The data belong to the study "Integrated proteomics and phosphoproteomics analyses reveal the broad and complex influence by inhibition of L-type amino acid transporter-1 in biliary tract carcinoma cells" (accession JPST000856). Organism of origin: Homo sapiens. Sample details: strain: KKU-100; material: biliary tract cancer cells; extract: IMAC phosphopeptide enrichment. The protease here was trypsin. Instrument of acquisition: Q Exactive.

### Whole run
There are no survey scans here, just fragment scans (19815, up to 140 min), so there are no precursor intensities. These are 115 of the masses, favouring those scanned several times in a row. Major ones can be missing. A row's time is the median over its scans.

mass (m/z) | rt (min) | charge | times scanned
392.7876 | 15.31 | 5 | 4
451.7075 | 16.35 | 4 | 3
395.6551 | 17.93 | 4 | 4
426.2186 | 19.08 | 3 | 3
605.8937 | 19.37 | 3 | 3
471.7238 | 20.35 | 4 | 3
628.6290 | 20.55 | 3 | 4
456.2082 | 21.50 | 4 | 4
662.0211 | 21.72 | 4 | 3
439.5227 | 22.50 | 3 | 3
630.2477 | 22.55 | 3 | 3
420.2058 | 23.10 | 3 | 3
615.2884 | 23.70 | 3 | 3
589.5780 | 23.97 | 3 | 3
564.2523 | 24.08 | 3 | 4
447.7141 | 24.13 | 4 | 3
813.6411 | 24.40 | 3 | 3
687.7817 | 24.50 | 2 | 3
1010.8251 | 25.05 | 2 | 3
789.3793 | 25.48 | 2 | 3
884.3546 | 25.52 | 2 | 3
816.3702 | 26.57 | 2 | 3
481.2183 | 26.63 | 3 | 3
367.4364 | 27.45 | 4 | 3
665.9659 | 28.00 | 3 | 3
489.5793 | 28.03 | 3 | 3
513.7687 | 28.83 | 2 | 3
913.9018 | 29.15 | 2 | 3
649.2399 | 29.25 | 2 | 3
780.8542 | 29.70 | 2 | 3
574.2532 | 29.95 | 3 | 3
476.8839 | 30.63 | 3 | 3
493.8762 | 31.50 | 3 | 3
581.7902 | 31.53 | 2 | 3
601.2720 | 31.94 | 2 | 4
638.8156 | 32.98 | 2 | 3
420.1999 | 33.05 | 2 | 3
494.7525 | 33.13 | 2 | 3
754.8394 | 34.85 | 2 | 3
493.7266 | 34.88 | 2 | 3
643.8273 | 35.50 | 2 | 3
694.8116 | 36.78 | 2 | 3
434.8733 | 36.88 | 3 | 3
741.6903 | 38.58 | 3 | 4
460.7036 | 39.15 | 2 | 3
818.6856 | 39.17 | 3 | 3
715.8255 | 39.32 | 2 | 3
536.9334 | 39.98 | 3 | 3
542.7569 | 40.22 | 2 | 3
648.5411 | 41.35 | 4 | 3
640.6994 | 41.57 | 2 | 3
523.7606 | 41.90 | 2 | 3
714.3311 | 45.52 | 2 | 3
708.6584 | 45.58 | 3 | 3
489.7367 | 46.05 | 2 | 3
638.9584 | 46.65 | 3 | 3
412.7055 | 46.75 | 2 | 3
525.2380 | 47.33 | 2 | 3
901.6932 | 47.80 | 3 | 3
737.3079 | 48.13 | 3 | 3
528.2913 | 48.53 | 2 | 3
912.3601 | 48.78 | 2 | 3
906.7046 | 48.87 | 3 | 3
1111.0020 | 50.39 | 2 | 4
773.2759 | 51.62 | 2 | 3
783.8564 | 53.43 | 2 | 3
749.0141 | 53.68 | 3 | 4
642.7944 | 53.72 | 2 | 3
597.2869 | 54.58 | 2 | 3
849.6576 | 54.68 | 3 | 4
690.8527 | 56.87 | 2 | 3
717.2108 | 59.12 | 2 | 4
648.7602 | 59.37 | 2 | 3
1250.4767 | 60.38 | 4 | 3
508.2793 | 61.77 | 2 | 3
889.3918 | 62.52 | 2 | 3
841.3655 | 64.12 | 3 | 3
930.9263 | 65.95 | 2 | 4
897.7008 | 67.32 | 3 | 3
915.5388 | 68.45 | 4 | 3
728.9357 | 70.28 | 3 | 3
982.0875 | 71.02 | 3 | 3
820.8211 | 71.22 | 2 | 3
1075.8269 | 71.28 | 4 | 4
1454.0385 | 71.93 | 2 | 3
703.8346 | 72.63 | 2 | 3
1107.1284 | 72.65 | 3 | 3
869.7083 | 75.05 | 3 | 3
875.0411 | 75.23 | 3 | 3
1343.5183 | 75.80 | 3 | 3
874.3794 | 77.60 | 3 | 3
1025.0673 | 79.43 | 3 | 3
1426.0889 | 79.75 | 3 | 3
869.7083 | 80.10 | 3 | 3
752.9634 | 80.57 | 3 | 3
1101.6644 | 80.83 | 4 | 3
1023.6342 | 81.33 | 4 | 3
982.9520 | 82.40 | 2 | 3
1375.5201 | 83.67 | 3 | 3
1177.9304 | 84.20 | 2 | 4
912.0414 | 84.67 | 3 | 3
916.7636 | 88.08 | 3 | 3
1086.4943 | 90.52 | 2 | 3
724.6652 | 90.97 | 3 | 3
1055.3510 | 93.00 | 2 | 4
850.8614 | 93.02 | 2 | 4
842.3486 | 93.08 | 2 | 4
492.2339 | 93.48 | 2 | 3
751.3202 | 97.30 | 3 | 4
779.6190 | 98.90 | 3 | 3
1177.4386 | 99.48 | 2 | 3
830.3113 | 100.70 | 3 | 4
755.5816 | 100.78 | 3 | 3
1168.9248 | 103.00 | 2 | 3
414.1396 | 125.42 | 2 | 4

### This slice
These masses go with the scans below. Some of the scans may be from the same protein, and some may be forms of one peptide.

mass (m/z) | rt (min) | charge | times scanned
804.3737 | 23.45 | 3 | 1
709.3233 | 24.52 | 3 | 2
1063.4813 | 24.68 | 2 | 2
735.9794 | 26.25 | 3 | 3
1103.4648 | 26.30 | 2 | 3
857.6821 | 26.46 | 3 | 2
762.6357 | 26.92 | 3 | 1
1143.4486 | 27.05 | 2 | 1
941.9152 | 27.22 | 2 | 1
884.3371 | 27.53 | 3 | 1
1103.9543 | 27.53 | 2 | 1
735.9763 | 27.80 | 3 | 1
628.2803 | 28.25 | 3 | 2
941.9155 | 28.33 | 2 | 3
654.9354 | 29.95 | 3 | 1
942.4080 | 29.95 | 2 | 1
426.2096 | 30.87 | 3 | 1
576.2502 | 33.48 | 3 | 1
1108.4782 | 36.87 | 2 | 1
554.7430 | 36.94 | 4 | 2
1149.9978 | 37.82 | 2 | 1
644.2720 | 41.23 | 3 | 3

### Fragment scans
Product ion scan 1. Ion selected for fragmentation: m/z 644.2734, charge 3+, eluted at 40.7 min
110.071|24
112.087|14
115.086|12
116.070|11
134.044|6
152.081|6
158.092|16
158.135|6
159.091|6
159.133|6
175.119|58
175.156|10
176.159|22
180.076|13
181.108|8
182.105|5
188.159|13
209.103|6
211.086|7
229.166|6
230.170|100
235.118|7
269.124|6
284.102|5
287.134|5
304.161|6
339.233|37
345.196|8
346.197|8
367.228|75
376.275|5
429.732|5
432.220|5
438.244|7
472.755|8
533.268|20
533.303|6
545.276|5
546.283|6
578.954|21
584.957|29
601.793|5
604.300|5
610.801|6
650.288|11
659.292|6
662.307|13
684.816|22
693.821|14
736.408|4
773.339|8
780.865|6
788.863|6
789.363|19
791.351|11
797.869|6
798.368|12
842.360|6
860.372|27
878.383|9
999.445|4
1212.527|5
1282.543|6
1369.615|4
Peptide matches: {"[+229.1629]-HPS[+79.9663]WRS[+79.9663]EETQER": "98%"}
Fragment annotation: 110.071 immonium H | 112.087 immonium R-NH3 | 158.092 y1-NH3 | 159.091 immonium W | 175.119 y1 | 230.170 cleaved tag | 287.134 y2-NH3 | 304.161 y2 | 339.233 a1 | 367.228 b1 | 432.220 y3 | 438.244 b5-H3PO4 2+ | 533.268 y4 | 533.303 b3-H3PO4 | 662.307 y5 | 773.339 y6-H2O | 791.351 y6 | 860.372 y7-H3PO4

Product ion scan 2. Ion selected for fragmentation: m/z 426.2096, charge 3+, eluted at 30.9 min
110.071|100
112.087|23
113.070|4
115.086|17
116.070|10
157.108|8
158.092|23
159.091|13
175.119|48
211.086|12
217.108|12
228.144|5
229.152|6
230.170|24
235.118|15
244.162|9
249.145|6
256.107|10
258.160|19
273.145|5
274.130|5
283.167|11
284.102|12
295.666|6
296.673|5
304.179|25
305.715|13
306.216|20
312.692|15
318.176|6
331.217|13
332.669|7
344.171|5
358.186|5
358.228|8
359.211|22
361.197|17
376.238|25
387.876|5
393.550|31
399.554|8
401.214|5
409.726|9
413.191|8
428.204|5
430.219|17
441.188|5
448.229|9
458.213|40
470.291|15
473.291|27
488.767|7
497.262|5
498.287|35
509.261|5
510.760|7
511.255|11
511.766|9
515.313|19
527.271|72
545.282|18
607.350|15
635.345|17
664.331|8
Peptide matches: {"[+229.1629]-ERHPS[+79.9663]WR": "99%"}
Fragment annotation: 110.071 immonium H | 112.087 immonium R-NH3 | 157.108 y1-H2O | 158.092 y1-NH3 | 159.091 immonium W | 175.119 y1 | 230.170 cleaved tag | 235.118 int. HP | 258.160 b2 2+ | 318.176 b3-NH3 2+ | 331.217 a1 | 332.669 y5-H3PO4 2+ | 344.171 y2-NH3 | 359.211 b1 | 361.197 y2 | 393.550 precursor-H3PO4 3+ | 409.726 b5-H3PO4 2+ | 430.219 y3-H3PO4 | 498.287 b2-NH3 | 515.313 b2 | 527.271 y4-H3PO4 | 635.345 b3-NH3 | 664.331 y5-H3PO4

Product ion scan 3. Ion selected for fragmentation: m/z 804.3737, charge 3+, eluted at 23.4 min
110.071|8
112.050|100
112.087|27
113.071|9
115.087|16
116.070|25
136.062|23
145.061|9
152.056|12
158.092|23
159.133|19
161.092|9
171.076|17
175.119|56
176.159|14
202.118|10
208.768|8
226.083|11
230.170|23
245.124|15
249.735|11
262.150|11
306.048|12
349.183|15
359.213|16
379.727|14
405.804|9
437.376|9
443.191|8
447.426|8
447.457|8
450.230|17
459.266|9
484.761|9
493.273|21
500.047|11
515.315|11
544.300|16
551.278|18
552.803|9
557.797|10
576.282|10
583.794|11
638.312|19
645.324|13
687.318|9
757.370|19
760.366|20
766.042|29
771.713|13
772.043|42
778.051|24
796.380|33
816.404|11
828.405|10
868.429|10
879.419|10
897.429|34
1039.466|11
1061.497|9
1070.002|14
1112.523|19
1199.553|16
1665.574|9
Peptide matches: {"[+229.1629]-ERSRTGS[+79.9663]ESSQTGTSTTSSR": "75%", "[+229.1629]-ERSRT[+79.9663]GSESSQTGTSTTSSR": "20%"}
Fragment annotation (best match): 112.087 immonium R-NH3 | 158.092 y1-NH3 | 175.119 y1 | 230.170 cleaved tag | 245.124 y2-NH3 | 262.150 y2 | 349.183 y3 | 359.213 b1 | 379.727 b4 2+ | 450.230 y4 | 493.273 b7-H3PO4 2+ | 515.315 b2 | 551.278 y5 | 557.797 b8-H3PO4 2+ | 638.312 y6 | 771.713 precursor-H3PO4 3+ | 796.380 y8 | 879.419 y9-H2O | 897.429 y9 | 1070.002 b19-H3PO4 2+ | 1112.523 y11 | 1199.553 y12

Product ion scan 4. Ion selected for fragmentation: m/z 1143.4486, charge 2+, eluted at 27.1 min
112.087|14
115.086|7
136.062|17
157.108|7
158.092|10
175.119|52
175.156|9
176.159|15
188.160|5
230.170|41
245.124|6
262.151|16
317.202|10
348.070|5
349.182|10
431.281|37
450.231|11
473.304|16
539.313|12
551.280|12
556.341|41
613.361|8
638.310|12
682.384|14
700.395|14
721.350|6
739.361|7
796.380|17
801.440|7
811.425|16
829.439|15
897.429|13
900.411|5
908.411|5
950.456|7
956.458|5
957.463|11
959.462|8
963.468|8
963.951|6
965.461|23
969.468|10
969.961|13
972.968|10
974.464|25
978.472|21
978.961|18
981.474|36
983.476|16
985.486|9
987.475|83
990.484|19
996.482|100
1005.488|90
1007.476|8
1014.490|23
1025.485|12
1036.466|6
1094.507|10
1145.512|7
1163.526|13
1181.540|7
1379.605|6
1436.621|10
Peptide matches: {"[+229.1629]-SRTGS[+79.9663]ES[+79.9663]S[+79.9663]QTGTSTTSSR": "40%", "[+229.1629]-SRT[+79.9663]GSES[+79.9663]S[+79.9663]QTGTSTTSSR": "40%", "[+229.1629]-SRT[+79.9663]GS[+79.9663]ESS[+79.9663]QTGTSTTSSR": "10%"}
Fragment annotation (best match): 112.087 immonium R-NH3 | 157.108 y1-H2O | 158.092 y1-NH3 | 175.119 y1 | 230.170 cleaved tag | 245.124 y2-NH3 | 262.151 y2 | 317.202 b1 | 349.182 y3 | 450.231 y4 | 473.304 b2 | 551.280 y5 | 556.341 b3-H2O | 613.361 b4-H2O | 638.310 y6 | 700.395 b5-H3PO4 | 721.350 y7-H2O | 739.361 y7 | 796.380 y8 | 829.439 b6-H3PO4 | 897.429 y9 | 1007.476 y10-H2O | 1025.485 y10 | 1094.507 y11-H3PO4

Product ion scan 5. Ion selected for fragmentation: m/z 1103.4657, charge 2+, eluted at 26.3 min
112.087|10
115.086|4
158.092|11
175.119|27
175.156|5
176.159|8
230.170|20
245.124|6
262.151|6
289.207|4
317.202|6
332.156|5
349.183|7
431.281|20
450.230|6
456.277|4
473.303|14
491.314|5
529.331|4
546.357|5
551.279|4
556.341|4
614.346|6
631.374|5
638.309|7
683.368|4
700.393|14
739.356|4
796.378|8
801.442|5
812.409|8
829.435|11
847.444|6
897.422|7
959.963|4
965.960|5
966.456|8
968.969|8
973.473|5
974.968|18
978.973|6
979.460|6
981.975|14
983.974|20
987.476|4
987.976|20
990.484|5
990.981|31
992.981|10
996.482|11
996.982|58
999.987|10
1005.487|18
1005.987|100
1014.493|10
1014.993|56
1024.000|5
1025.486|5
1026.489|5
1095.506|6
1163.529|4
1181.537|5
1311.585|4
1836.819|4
Peptide matches: {"[+229.1629]-SRTGS[+79.9663]ESS[+79.9663]QTGTSTTSSR": "45%", "[+229.1629]-SRTGS[+79.9663]ES[+79.9663]SQTGTSTTSSR": "30%", "[+229.1629]-SRTGSES[+79.9663]S[+79.9663]QTGTSTTSSR": "15%"}
Fragment annotation (best match): 112.087 immonium R-NH3 | 158.092 y1-NH3 | 175.119 y1 | 230.170 cleaved tag | 245.124 y2-NH3 | 262.151 y2 | 289.207 a1 | 317.202 b1 | 332.156 y3-NH3 | 349.183 y3 | 450.230 y4 | 456.277 b2-NH3 | 473.303 b2 | 546.357 a3 | 551.279 y5 | 556.341 b3-H2O | 614.346 b4-NH3 | 631.374 b4 | 638.309 y6 | 700.393 b5-H3PO4 | 739.356 y7 | 796.378 y8 | 829.435 b6-H3PO4 | 897.422 y9 | 1025.486 y10 | 1026.489 y10 13C | 1181.537 y12-H3PO4

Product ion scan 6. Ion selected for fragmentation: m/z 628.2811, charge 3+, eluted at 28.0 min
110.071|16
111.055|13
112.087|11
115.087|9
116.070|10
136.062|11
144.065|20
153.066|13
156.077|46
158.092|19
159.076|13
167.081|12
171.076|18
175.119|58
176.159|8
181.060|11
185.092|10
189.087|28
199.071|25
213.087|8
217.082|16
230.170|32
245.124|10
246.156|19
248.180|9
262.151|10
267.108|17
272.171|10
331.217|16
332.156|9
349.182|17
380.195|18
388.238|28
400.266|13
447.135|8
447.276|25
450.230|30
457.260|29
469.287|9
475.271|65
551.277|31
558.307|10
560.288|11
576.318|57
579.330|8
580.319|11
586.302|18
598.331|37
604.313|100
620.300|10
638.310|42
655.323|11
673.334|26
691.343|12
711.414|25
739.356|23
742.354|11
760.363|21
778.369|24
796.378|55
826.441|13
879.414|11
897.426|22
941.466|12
Peptide matches: {"[+229.1629]-TGSESS[+79.9663]QTGTSTTSSR": "85%", "[+229.1629]-TGSESSQT[+79.9663]GTSTTSSR": "10%", "[+229.1629]-TGSES[+79.9663]SQTGTSTTSSR": "5%"}
Fragment annotation (best match): 112.087 immonium R-NH3 | 158.092 y1-NH3 | 159.076 int. TG | 171.076 int. TS-H2O | 175.119 y1 | 189.087 int. TS | 199.071 int. SE-H2O | 217.082 int. SE | 230.170 cleaved tag | 245.124 y2-NH3 | 262.151 y2 | 331.217 b1 | 332.156 y3-NH3 | 349.182 y3 | 388.238 b2 | 447.276 a3 | 450.230 y4 | 457.260 b3-H2O | 475.271 b3 | 551.277 y5 | 576.318 a4 | 586.302 b4-H2O | 604.313 b4 | 620.300 y6-H2O | 638.310 y6 | 673.334 b5-H2O | 691.343 b5 | 739.356 y7 | 760.363 b6-H3PO4 | 778.369 y8-H2O | 796.378 y8 | 879.414 y9-H2O | 897.426 y9

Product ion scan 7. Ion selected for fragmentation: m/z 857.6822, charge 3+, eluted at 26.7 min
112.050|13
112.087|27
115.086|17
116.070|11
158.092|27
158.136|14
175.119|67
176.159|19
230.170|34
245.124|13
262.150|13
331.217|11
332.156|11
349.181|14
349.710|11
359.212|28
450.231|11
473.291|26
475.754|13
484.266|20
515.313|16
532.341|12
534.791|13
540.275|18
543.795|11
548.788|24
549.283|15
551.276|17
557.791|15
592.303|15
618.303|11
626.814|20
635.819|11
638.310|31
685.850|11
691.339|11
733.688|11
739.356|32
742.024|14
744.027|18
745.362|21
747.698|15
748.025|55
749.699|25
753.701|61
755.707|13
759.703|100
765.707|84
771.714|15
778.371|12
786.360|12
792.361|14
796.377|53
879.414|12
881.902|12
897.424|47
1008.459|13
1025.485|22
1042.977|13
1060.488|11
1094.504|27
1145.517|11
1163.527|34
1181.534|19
Peptide matches: {"[+229.1629]-ERS[+79.9663]RTGS[+79.9663]ESS[+79.9663]QTGTSTTSSR": "40%", "[+229.1629]-ERS[+79.9663]RT[+79.9663]GSESS[+79.9663]QTGTSTTSSR": "25%", "[+229.1629]-ERSRT[+79.9663]GS[+79.9663]ESS[+79.9663]QTGTSTTSSR": "20%", "something unlisted": "15%"}
Fragment annotation (best match): 112.087 immonium R-NH3 | 158.092 y1-NH3 | 175.119 y1 | 230.170 cleaved tag | 245.124 y2-NH3 | 262.150 y2 | 331.217 a1 | 332.156 y3-NH3 | 349.181 y3 | 359.212 b1 | 450.231 y4 | 515.313 b2 | 551.276 y5 | 638.310 y6 | 739.356 y7 | 778.371 y8-H2O | 796.377 y8 | 879.414 y9-H2O | 897.424 y9 | 1008.459 y10-NH3 | 1025.485 y10 | 1094.504 y11-H3PO4 | 1181.534 y12-H3PO4

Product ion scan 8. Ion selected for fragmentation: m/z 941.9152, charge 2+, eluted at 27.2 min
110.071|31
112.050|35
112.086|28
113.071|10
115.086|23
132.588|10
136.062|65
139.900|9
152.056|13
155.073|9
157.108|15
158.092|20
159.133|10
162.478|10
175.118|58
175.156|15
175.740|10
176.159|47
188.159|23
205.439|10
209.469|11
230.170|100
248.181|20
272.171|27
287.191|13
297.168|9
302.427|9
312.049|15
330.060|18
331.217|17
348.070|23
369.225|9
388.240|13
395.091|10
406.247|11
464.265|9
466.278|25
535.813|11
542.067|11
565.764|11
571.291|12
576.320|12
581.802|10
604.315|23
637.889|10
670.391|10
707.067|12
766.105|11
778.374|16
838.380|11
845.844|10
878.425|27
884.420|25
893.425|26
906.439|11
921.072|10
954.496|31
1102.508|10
Peptide matches: {"[+229.1629]-TGSESSQTGTSTTSS[+79.9663]R": "20%", "[+229.1629]-TGSESSQT[+79.9663]GTSTTSSR": "20%", "[+229.1629]-TGSESSQTGTS[+79.9663]TTSSR": "15%", "[+229.1629]-TGSESSQTGT[+79.9663]STTSSR": "10%", "something unlisted": "35%"}
Fragment annotation (best match): 112.086 immonium R-NH3 | 157.108 y1-H2O | 158.092 y1-NH3 | 175.118 y1 | 230.170 cleaved tag | 331.217 b1 | 388.240 b2 | 576.320 a4 | 604.315 b4 | 778.374 b6 | 906.439 b7

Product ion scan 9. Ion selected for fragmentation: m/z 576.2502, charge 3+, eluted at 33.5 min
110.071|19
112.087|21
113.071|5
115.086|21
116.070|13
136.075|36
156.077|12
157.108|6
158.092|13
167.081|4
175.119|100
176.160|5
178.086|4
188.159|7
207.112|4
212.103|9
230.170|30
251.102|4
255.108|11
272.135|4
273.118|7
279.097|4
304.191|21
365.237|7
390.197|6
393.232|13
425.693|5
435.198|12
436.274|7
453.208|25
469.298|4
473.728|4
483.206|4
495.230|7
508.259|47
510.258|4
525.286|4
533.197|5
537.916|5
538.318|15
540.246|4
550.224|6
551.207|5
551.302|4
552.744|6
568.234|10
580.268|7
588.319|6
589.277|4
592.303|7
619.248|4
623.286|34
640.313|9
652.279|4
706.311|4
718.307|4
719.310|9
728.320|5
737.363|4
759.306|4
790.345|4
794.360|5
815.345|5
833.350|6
Peptide matches: {"[+229.1629]-YDDRGS[+79.9663]RDYDR": "99%"}
Fragment annotation: 112.087 immonium R-NH3 | 136.075 immonium Y | 157.108 y1-H2O | 158.092 y1-NH3 | 175.119 y1 | 230.170 cleaved tag | 251.102 int. DY-CO | 272.135 y2-H2O | 273.118 y2-NH3 | 279.097 int. DY | 365.237 a1 | 390.197 b4 2+ | 393.232 b1 | 425.693 y7-H3PO4 2+ | 435.198 y3-H2O | 453.208 y3 | 508.259 b2 | 550.224 y4-H2O | 551.207 y4-NH3 | 568.234 y4 | 623.286 b3

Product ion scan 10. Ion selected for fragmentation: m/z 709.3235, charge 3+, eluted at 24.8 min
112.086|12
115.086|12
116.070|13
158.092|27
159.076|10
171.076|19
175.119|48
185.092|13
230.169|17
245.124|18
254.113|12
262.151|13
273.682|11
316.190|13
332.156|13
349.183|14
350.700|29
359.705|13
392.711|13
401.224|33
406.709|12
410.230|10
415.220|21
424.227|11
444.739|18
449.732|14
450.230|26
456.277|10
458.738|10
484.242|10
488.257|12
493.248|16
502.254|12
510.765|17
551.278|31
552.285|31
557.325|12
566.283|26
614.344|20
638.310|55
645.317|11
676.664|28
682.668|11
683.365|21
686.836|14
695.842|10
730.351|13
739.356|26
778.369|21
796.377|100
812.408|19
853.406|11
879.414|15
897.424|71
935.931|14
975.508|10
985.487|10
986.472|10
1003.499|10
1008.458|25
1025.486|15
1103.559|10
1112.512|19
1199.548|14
Compared with scan 6, this peptide measures about 243.13 Da heavier. The peaks in common include that scan's y2, y3, y4, y5, y6, y7, y8 and y9.
Peptide matches: {"[+229.1629]-SRTGS[+79.9663]ESSQTGTSTTSSR": "90%"}
Fragment annotation: 112.086 immonium R-NH3 | 158.092 y1-NH3 | 159.076 int. TG | 175.119 y1 | 230.169 cleaved tag | 245.124 y2-NH3 | 262.151 y2 | 316.190 b4 2+ | 332.156 y3-NH3 | 349.183 y3 | 350.700 b5-H3PO4 2+ | 415.220 b6-H3PO4 2+ | 450.230 y4 | 456.277 b2-NH3 | 458.738 b7-H3PO4 2+ | 502.254 b8-H3PO4 2+ | 551.278 y5 | 557.325 b3-NH3 | 566.283 b9-H3PO4 2+ | 614.344 b4-NH3 | 638.310 y6 | 645.317 b11-H3PO4 2+ | 676.664 precursor-H3PO4 3+ | 695.842 b12-H3PO4 2+ | 739.356 y7 | 778.369 y8-H2O | 796.377 y8 | 879.414 y9-H2O | 897.424 y9 | 1003.499 b8-H3PO4 | 1008.458 y10-NH3 | 1025.486 y10 | 1112.512 y11 | 1199.548 y12

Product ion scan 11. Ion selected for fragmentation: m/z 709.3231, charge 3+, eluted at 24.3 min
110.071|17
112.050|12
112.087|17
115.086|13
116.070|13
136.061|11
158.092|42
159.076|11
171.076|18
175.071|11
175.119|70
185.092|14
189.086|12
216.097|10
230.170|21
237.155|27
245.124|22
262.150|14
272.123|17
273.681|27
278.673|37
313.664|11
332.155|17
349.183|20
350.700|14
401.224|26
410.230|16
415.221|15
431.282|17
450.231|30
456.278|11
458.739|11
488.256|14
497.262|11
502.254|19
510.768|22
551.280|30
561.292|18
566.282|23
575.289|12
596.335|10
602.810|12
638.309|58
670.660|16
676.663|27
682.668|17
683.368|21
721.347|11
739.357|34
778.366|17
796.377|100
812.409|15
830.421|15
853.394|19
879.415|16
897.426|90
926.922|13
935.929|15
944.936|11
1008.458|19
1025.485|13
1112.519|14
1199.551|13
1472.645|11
The same precursor as scan 10. A modification may sit on another residue here, which would move the fragments between the two sites. Shared peaks include scan 10's y5, y6, y7, y8, y9, y10, y11 and y12.
Peptide matches: {"[+229.1629]-SRT[+79.9663]GSESSQTGTSTTSSR": "85%", "[+229.1629]-SRTGS[+79.9663]ESSQTGTSTTSSR": "10%"}
Fragment annotation (best match): 112.087 immonium R-NH3 | 158.092 y1-NH3 | 159.076 int. TG | 171.076 int. TS-H2O | 175.071 int. SS | 175.119 y1 | 189.086 int. TS | 216.097 int. SQ | 230.170 cleaved tag | 237.155 b2 2+ | 245.124 y2-NH3 | 262.150 y2 | 278.673 b3-H3PO4 2+ | 332.155 y3-NH3 | 349.183 y3 | 350.700 b5-H3PO4 2+ | 415.221 b6-H3PO4 2+ | 450.231 y4 | 456.278 b2-NH3 | 458.739 b7-H3PO4 2+ | 502.254 b8-H3PO4 2+ | 551.280 y5 | 566.282 b9-H3PO4 2+ | 638.309 y6 | 676.663 precursor-H3PO4 3+ | 721.347 y7-H2O | 739.357 y7 | 778.366 y8-H2O | 796.377 y8 | 879.415 y9-H2O | 897.426 y9 | 1008.458 y10-NH3 | 1025.485 y10 | 1112.519 y11 | 1199.551 y12 | 1472.645 y15

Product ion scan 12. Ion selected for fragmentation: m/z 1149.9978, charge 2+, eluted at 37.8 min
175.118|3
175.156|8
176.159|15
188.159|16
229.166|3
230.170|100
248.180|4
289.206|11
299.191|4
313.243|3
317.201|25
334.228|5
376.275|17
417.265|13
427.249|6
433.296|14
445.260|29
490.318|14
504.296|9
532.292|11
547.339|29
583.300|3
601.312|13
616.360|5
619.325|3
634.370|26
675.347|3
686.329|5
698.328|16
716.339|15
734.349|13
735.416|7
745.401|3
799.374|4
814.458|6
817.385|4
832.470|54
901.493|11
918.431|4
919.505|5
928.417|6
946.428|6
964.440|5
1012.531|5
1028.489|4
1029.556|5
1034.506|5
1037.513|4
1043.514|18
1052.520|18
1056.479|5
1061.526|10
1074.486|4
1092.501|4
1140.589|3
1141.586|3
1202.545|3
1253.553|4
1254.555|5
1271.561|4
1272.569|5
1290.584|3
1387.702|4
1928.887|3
Peptide matches: {"[+229.1629]-SQSSDT[+79.9663]EQQS[+79.9663]PTSGGGK[+229.1629]": "98%"}
Fragment annotation: 230.170 cleaved tag | 289.206 a1 | 317.201 b1 | 376.275 y1 | 417.265 a2 | 427.249 b2-H2O | 433.296 y2 | 445.260 b2 | 490.318 y3 | 504.296 a3 | 532.292 b3 | 547.339 y4 | 601.312 b4-H2O | 616.360 y5-H2O | 619.325 b4 | 634.370 y5 | 716.339 b5-H2O | 734.349 b5 | 735.416 y6 | 814.458 y7-H2O | 817.385 b6-H3PO4 | 832.470 y7 | 901.493 y8-H3PO4 | 946.428 b7-H3PO4 | 1029.556 y9-H3PO4 | 1074.486 b8-H3PO4 | 1202.545 b9-H3PO4

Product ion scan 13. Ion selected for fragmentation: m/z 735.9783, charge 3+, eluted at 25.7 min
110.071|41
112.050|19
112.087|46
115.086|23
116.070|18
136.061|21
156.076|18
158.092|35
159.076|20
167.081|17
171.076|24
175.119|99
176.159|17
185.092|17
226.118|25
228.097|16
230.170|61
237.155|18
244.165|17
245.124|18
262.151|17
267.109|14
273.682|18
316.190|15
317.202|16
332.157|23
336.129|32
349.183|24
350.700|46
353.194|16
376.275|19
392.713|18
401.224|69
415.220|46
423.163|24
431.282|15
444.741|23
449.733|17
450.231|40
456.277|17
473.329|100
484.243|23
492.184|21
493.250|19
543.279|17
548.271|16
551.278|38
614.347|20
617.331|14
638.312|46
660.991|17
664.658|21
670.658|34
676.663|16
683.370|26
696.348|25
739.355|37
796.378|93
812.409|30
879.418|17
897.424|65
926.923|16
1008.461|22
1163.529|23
Compared with scan 10, the neutral mass is about 79.96 Da heavier. Recurring here: that scan's y2, y3, y4, y5, y6, y7, y8 and y9.
Peptide matches: {"[+229.1629]-SRTGS[+79.9663]ESS[+79.9663]QTGTSTTSSR": "55%", "[+229.1629]-SRTGS[+79.9663]ES[+79.9663]SQTGTSTTSSR": "40%"}
Fragment annotation (best match): 112.087 immonium R-NH3 | 158.092 y1-NH3 | 159.076 int. TG | 175.119 y1 | 230.170 cleaved tag | 237.155 b2 2+ | 245.124 y2-NH3 | 262.151 y2 | 316.190 b4 2+ | 317.202 b1 | 332.157 y3-NH3 | 349.183 y3 | 350.700 b5-H3PO4 2+ | 415.220 b6-H3PO4 2+ | 450.231 y4 | 456.277 b2-NH3 | 551.278 y5 | 614.347 b4-NH3 | 638.312 y6 | 739.355 y7 | 796.378 y8 | 879.418 y9-H2O | 897.424 y9 | 1008.461 y10-NH3

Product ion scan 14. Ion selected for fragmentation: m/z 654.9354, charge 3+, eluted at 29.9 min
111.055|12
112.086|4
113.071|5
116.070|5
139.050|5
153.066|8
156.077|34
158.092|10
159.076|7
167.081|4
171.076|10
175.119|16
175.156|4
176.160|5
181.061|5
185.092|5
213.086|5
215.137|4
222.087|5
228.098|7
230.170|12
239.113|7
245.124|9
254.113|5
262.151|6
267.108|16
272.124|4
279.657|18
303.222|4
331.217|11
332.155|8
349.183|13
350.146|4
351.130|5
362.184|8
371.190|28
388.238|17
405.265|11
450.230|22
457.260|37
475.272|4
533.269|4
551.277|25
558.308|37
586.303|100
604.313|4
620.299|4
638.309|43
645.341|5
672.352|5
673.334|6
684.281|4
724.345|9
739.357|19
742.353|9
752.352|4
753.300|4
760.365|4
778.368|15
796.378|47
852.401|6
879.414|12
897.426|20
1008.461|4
Peptide matches: {"[+229.1629]-TGS[+79.9663]ESS[+79.9663]QTGTSTTSSR": "45%", "[+229.1629]-TGSES[+79.9663]S[+79.9663]QTGTSTTSSR": "35%", "[+229.1629]-TGS[+79.9663]ESSQT[+79.9663]GTSTTSSR": "5%"}
Fragment annotation (best match): 112.086 immonium R-NH3 | 158.092 y1-NH3 | 159.076 int. TG | 175.119 y1 | 230.170 cleaved tag | 245.124 y2-NH3 | 262.151 y2 | 303.222 a1 | 331.217 b1 | 332.155 y3-NH3 | 349.183 y3 | 388.238 b2 | 450.230 y4 | 457.260 b3-H3PO4 | 533.269 y5-H2O | 551.277 y5 | 586.303 b4-H3PO4 | 620.299 y6-H2O | 638.309 y6 | 673.334 b5-H3PO4 | 684.281 b4 | 739.357 y7 | 753.300 b5-H2O | 778.368 y8-H2O | 796.378 y8 | 879.414 y9-H2O | 897.426 y9 | 1008.461 y10-NH3

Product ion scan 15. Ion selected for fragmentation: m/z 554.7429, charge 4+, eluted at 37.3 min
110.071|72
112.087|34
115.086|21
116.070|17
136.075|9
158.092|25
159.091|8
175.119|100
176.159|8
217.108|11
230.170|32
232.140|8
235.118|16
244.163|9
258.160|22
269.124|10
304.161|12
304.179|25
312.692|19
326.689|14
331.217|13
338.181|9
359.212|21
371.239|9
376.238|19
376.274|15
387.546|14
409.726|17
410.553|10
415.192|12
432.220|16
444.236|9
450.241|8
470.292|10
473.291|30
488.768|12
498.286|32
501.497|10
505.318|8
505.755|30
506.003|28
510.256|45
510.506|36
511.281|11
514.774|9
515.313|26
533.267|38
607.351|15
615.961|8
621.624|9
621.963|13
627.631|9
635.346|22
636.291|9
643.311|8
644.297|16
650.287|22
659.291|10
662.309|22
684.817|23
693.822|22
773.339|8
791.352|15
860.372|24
Compared with scan 1, this peptide measures about 285.14 Da heavier. Recurring here: scan 1's y1, y2, y3, y4, y5 and y6.
Peptide matches: {"[+229.1629]-ERHPS[+79.9663]WRS[+79.9663]EETQER": "99%"}
Fragment annotation: 110.071 immonium H | 112.087 immonium R-NH3 | 158.092 y1-NH3 | 159.091 immonium W | 175.119 y1 | 230.170 cleaved tag | 235.118 int. HP | 258.160 b2 2+ | 304.161 y2 | 326.689 b3 2+ | 331.217 a1 | 359.212 b1 | 409.726 b5-H3PO4 2+ | 415.192 y3-NH3 | 432.220 y3 | 498.286 b2-NH3 | 515.313 b2 | 533.267 y4 | 635.346 b3-NH3 | 644.297 y5-H2O | 662.309 y5 | 773.339 y6-H2O | 791.352 y6 | 860.372 y7-H3PO4

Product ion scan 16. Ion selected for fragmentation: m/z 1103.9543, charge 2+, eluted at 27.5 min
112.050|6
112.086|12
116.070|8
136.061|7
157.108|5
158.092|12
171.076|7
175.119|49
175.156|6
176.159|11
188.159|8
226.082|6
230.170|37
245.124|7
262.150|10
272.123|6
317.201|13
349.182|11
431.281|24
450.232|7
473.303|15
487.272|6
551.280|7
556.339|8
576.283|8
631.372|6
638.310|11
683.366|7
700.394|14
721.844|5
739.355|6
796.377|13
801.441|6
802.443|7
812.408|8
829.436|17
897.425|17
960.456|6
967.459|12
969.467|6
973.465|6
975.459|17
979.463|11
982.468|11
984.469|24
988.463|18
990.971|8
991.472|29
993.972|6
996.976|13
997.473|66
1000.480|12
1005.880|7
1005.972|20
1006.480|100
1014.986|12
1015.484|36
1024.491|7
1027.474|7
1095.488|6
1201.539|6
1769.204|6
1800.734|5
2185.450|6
Peptide matches: {"[+229.1629]-SRTGS[+79.9663]ES[+79.9663]SQTGTSTTSSR at M+1": "35%", "[+229.1629]-SRTGS[+79.9663]ES[+79.9663]SQ[+0.9840]TGTSTTSSR": "35%", "[+229.1629]-SRTGS[+79.9663]ESS[+79.9663]QTGTSTTSSR at M+1": "10%", "[+229.1629]-SRT[+79.9663]GSES[+79.9663]SQTGTSTTSSR at M+1": "5%", "something unlisted": "15%"}
Fragment annotation (best match): 112.086 immonium R-NH3 | 157.108 y1-H2O | 158.092 y1-NH3 | 175.119 y1 | 230.170 cleaved tag | 245.124 y2-NH3 | 262.150 y2 | 317.201 b1 | 349.182 y3 | 450.232 y4 | 473.303 b2 | 551.280 y5 | 556.339 b3-H2O | 631.372 b4 | 638.310 y6 | 700.394 b5-H3PO4 | 739.355 y7 | 796.377 y8 | 829.436 b6-H3PO4 | 897.425 y9 | 1095.488 y11-NH3

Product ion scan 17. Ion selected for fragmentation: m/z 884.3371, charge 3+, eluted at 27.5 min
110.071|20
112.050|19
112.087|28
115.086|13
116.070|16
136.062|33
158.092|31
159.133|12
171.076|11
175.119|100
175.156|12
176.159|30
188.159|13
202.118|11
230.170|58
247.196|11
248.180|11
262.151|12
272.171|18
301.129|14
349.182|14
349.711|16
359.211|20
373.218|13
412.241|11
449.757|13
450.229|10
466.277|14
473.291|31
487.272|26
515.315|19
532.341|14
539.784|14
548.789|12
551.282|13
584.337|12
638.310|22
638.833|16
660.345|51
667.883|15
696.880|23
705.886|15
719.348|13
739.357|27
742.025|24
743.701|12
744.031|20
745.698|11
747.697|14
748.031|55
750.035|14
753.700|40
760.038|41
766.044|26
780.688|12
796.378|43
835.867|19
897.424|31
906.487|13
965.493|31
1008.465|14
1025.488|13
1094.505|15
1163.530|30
Relative to scan 10, the neutral mass is about 525.04 Da heavier. Shared peaks include that scan's y3, y4, y5, y6, y7, y8, y9 and y10.
Peptide matches: {"[+229.1629]-ERS[+79.9663]RTGS[+79.9663]ES[+79.9663]S[+79.9663]QTGTSTTSSR": "55%", "[+229.1629]-ERSRT[+79.9663]GS[+79.9663]ES[+79.9663]S[+79.9663]QTGTSTTSSR": "15%", "[+229.1629]-ERS[+79.9663]RT[+79.9663]GSES[+79.9663]S[+79.9663]QTGTSTTSSR": "10%", "[+229.1629]-ERS[+79.9663]RT[+79.9663]GS[+79.9663]ESS[+79.9663]QTGTSTTSSR": "5%", "something unlisted": "15%"}
Fragment annotation (best match): 112.087 immonium R-NH3 | 158.092 y1-NH3 | 175.119 y1 | 230.170 cleaved tag | 262.151 y2 | 349.182 y3 | 359.211 b1 | 449.757 b6-H3PO4 2+ | 450.229 y4 | 515.315 b2 | 551.282 y5 | 584.337 b3-H3PO4 | 638.310 y6 | 739.357 y7 | 796.378 y8 | 897.424 y9 | 1008.465 y10-NH3 | 1025.488 y10 | 1094.505 y11-H3PO4

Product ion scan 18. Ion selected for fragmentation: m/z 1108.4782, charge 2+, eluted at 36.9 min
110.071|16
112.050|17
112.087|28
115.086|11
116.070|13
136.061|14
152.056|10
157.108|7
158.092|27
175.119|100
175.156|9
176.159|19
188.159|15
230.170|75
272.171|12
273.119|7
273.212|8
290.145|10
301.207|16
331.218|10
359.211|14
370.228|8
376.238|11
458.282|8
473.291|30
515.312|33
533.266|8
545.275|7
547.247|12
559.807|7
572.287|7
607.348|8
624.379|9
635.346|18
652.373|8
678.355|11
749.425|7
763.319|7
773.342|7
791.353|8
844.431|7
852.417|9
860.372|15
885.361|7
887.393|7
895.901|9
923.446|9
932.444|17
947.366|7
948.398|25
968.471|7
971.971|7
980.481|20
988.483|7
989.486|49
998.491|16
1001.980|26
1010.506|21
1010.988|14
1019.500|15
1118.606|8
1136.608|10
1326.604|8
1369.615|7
Same neutral mass as scan 15, at another charge and at about the same time. The peaks in common include scan 15's b1, b2, y1, y4 and y6.
Peptide matches: {"[+229.1629]-ERHPS[+79.9663]WRS[+79.9663]EETQER": "95%"}
Fragment annotation: 110.071 immonium H | 112.087 immonium R-NH3 | 157.108 y1-H2O | 158.092 y1-NH3 | 175.119 y1 | 230.170 cleaved tag | 331.218 a1 | 359.211 b1 | 515.312 b2 | 533.266 y4 | 624.379 a3 | 635.346 b3-NH3 | 652.373 b3 | 749.425 b4 | 773.342 y6-H2O | 791.353 y6 | 860.372 y7-H3PO4

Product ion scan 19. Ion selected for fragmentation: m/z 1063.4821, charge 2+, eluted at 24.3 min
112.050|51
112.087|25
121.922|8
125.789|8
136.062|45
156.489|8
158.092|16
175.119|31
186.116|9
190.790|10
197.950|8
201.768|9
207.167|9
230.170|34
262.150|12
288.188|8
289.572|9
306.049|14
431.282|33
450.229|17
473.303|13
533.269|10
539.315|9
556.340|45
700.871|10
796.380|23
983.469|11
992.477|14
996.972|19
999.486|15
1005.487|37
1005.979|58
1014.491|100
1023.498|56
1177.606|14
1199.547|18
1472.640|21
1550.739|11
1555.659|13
The same neutral mass as scan 10, at another charge and at about the same time. A modification may sit on another residue here, which would move the fragments between the two sites. Shared peaks include scan 10's y1, y2, y4, y8 and y12.
Peptide matches: {"[+229.1629]-SRT[+79.9663]GSESSQTGTSTTSSR": "65%", "[+229.1629]-SRTGS[+79.9663]ESSQTGTSTTSSR": "15%", "[+229.1629]-S[+79.9663]RTGSESSQTGTSTTSSR": "10%", "something unlisted": "10%"}
Fragment annotation (best match): 112.087 immonium R-NH3 | 158.092 y1-NH3 | 175.119 y1 | 230.170 cleaved tag | 262.150 y2 | 450.229 y4 | 473.303 b2 | 533.269 y5-H2O | 556.340 b3-H3PO4 | 796.380 y8 | 1014.491 precursor-H3PO4 2+ | 1199.547 y12 | 1472.640 y15

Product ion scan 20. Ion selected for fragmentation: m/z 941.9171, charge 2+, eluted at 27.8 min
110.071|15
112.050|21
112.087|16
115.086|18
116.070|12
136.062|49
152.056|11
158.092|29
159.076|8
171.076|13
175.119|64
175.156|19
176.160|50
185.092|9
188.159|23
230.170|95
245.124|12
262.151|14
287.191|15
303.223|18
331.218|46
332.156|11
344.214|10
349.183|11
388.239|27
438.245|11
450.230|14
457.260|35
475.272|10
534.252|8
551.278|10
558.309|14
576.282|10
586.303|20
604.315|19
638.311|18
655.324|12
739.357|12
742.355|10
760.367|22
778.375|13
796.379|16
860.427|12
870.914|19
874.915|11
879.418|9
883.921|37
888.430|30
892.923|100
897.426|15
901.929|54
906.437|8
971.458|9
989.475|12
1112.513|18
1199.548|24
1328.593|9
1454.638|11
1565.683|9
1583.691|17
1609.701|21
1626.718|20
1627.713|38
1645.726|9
The same neutral mass as scan 6, in a different charge state and at about the same time. A modification may sit on another residue here, which would move the fragments between the two sites. Recurring here: scan 6's y2, y3, y4, y5, y6, y7, y8 and y9.
Peptide matches: {"[+229.1629]-TGS[+79.9663]ESSQTGTSTTSSR": "55%", "[+229.1629]-TGSES[+79.9663]SQTGTSTTSSR": "25%", "[+229.1629]-TGSESSQT[+79.9663]GTSTTSSR": "15%"}
Fragment annotation (best match): 112.087 immonium R-NH3 | 158.092 y1-NH3 | 159.076 int. TG | 175.119 y1 | 230.170 cleaved tag | 245.124 y2-NH3 | 262.151 y2 | 303.223 a1 | 331.218 b1 | 332.156 y3-NH3 | 349.183 y3 | 388.239 b2 | 450.230 y4 | 457.260 b3-H3PO4 | 534.252 y5-NH3 | 551.278 y5 | 586.303 b4-H3PO4 | 638.311 y6 | 739.357 y7 | 760.367 b6-H3PO4 | 778.375 y8-H2O | 796.379 y8 | 879.418 y9-H2O | 888.430 b7-H3PO4 | 892.923 precursor-H3PO4 2+ | 897.426 y9 | 989.475 b8-H3PO4 | 1112.513 y11 | 1199.548 y12 | 1328.593 y13 | 1454.638 y15-H3PO4

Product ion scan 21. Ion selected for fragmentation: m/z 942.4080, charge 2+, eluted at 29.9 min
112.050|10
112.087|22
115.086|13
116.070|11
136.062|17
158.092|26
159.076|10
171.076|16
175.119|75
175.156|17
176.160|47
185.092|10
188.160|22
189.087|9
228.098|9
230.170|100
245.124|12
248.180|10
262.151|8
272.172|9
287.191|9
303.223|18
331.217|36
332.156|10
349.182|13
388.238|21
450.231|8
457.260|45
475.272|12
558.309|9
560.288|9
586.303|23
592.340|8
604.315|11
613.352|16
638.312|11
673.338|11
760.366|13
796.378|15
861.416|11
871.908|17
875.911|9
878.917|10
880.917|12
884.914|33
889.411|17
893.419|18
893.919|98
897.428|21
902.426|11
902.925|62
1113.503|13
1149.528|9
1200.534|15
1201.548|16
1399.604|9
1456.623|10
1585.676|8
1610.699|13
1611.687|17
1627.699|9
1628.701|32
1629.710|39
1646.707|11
Against scan 6, this peptide measures about 0.98 Da heavier. Recurring here: that scan's b4, y1, y2, y3, y4, y6, y8 and y9.
Peptide matches: {"[+229.1629]-TGSESS[+79.9663]Q[+0.9840]TGTSTTSSR": "80%", "[+229.1629]-TGSES[+79.9663]SQTGTSTTSSR at M+1": "5%", "something unlisted": "15%"}
Fragment annotation (best match): 112.087 immonium R-NH3 | 158.092 y1-NH3 | 175.119 y1 | 230.170 cleaved tag | 245.124 y2-NH3 | 262.151 y2 | 303.223 a1 | 331.217 b1 | 332.156 y3-NH3 | 349.182 y3 | 388.238 b2 | 450.231 y4 | 457.260 b3-H2O | 475.272 b3 | 586.303 b4-H2O | 604.315 b4 | 638.312 y6 | 673.338 b5-H2O | 760.366 b6-H3PO4 | 796.378 y8 | 889.411 b7-H3PO4 | 893.419 precursor-H3PO4 2+ | 897.428 y9

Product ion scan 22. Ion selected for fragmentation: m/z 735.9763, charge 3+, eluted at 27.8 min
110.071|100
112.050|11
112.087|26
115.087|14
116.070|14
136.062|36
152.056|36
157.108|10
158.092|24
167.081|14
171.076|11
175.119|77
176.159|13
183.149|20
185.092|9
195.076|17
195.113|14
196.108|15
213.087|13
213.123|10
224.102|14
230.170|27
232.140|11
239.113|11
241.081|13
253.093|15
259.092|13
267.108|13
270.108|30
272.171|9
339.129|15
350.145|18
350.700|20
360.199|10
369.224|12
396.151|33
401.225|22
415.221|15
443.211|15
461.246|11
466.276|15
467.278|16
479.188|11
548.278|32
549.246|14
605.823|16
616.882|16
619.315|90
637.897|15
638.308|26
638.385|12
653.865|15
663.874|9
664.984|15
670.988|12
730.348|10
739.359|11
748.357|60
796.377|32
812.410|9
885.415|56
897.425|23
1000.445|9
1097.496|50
Peptide matches: {"[+229.1629]-SRTGS[+79.9663]ES[+79.9663]SQTGTSTTSSR": "35%", "[+229.1629]-SRTGS[+79.9663]ESS[+79.9663]QTGTSTTSSR": "25%", "[+229.1629]-S[+79.9663]RTGSES[+79.9663]SQTGTSTTSSR": "10%", "[+229.1629]-S[+79.9663]RTGSESS[+79.9663]QTGTSTTSSR": "5%", "something unlisted": "25%"}
Fragment annotation (best match): 112.087 immonium R-NH3 | 157.108 y1-H2O | 158.092 y1-NH3 | 175.119 y1 | 230.170 cleaved tag | 350.700 b5-H3PO4 2+ | 415.221 b6-H3PO4 2+ | 638.308 y6 | 739.359 y7 | 796.377 y8 | 897.425 y9

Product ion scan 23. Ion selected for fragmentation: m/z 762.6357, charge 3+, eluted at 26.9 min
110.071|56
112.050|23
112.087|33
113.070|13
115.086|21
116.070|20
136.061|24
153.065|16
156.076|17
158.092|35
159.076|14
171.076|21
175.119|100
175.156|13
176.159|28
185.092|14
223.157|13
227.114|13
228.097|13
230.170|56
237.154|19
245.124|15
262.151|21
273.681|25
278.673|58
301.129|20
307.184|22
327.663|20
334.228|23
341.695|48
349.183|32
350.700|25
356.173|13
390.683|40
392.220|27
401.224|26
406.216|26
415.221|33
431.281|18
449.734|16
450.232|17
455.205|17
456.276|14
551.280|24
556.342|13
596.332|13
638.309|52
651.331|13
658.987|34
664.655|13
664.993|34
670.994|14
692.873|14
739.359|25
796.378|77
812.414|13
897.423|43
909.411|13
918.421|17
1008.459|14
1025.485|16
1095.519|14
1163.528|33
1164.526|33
Against scan 10, this peptide measures about 159.94 Da heavier. Shared peaks include that scan's y3, y4, y5, y6, y7, y8, y9 and y10.
Peptide matches: {"[+229.1629]-SRT[+79.9663]GS[+79.9663]ESS[+79.9663]QTGTSTTSSR": "65%", "[+229.1629]-SRT[+79.9663]GS[+79.9663]ES[+79.9663]SQTGTSTTSSR": "30%"}
Fragment annotation (best match): 112.087 immonium R-NH3 | 158.092 y1-NH3 | 159.076 int. TG | 175.119 y1 | 230.170 cleaved tag | 237.154 b2 2+ | 245.124 y2-NH3 | 262.151 y2 | 278.673 b3-H3PO4 2+ | 307.184 b4-H3PO4 2+ | 327.663 b3 2+ | 349.183 y3 | 356.173 b4 2+ | 390.683 b5-H3PO4 2+ | 450.232 y4 | 455.205 b6-H3PO4 2+ | 456.276 b2-NH3 | 551.280 y5 | 556.342 b3-H3PO4 | 638.309 y6 | 739.359 y7 | 796.378 y8 | 897.423 y9 | 909.411 b6-H3PO4 | 1008.459 y10-NH3 | 1025.485 y10

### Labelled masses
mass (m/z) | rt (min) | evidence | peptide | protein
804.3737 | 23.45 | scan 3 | [+229.1629]-ERSRTGS[+79.9663]ESSQTGTSTTSSR (site uncertain) | EIF4B
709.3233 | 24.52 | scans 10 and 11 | [+229.1629]-SRTGS[+79.9663]ESSQTGTSTTSSR | EIF4B
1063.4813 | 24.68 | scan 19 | [+229.1629]-SRT[+79.9663]GSESSQTGTSTTSSR (site uncertain) | EIF4B
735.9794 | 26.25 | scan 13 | [+229.1629]-SRTGS[+79.9663]ESS[+79.9663]QTGTSTTSSR (site uncertain) | EIF4B
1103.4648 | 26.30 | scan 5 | [+229.1629]-SRTGS[+79.9663]ESS[+79.9663]QTGTSTTSSR (site uncertain) | EIF4B
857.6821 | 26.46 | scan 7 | [+229.1629]-ERS[+79.9663]RTGS[+79.9663]ESS[+79.9663]QTGTSTTSSR (site uncertain) | EIF4B
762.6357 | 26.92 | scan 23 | [+229.1629]-SRT[+79.9663]GS[+79.9663]ESS[+79.9663]QTGTSTTSSR (site uncertain) | EIF4B
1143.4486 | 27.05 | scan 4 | [+229.1629]-SRTGS[+79.9663]ES[+79.9663]S[+79.9663]QTGTSTTSSR (site uncertain) | EIF4B
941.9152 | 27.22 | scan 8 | [+229.1629]-TGSESSQTGTSTTSS[+79.9663]R (only a guess) | EIF4B, if the peptide is right
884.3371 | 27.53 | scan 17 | [+229.1629]-ERS[+79.9663]RTGS[+79.9663]ES[+79.9663]S[+79.9663]QTGTSTTSSR (uncertain) | EIF4B, if the peptide is right
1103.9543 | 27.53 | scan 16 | [+229.1629]-SRTGS[+79.9663]ES[+79.9663]SQTGTSTTSSR at M+1 (modification uncertain) | EIF4B
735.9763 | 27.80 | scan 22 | [+229.1629]-SRTGS[+79.9663]ES[+79.9663]SQTGTSTTSSR (only a guess) | EIF4B, if the peptide is right
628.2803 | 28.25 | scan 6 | [+229.1629]-TGSESS[+79.9663]QTGTSTTSSR (site uncertain) | EIF4B
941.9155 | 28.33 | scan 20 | [+229.1629]-TGS[+79.9663]ESSQTGTSTTSSR (site uncertain) | EIF4B
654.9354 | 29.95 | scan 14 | [+229.1629]-TGS[+79.9663]ESS[+79.9663]QTGTSTTSSR (site uncertain) | EIF4B
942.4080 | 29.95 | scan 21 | [+229.1629]-TGSESS[+79.9663]Q[+0.9840]TGTSTTSSR (modification uncertain) | EIF4B
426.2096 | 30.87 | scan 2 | [+229.1629]-ERHPS[+79.9663]WR | EIF4B
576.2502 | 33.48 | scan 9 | [+229.1629]-YDDRGS[+79.9663]RDYDR | EIF4B
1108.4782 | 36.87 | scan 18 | [+229.1629]-ERHPS[+79.9663]WRS[+79.9663]EETQER | EIF4B
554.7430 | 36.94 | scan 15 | [+229.1629]-ERHPS[+79.9663]WRS[+79.9663]EETQER | EIF4B
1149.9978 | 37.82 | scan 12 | [+229.1629]-SQSSDT[+79.9663]EQQS[+79.9663]PTSGGGK[+229.1629] | EIF4B
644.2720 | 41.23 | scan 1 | [+229.1629]-HPS[+79.9663]WRS[+79.9663]EETQER | EIF4B

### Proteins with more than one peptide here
- Scans 1, 2, 3, 4, 5, 6, 7, 9, 10, 11, 12, 13, 14, 15, 16, 18, 19, 20, 21 and 23: 8 peptides of Eukaryotic translation initiation factor 4B (EIF4B, P23588). These scans cover residues 258-268, 402-435 and 495-511 of its 611 residues. Scans 8, 17 and 22 may belong here too.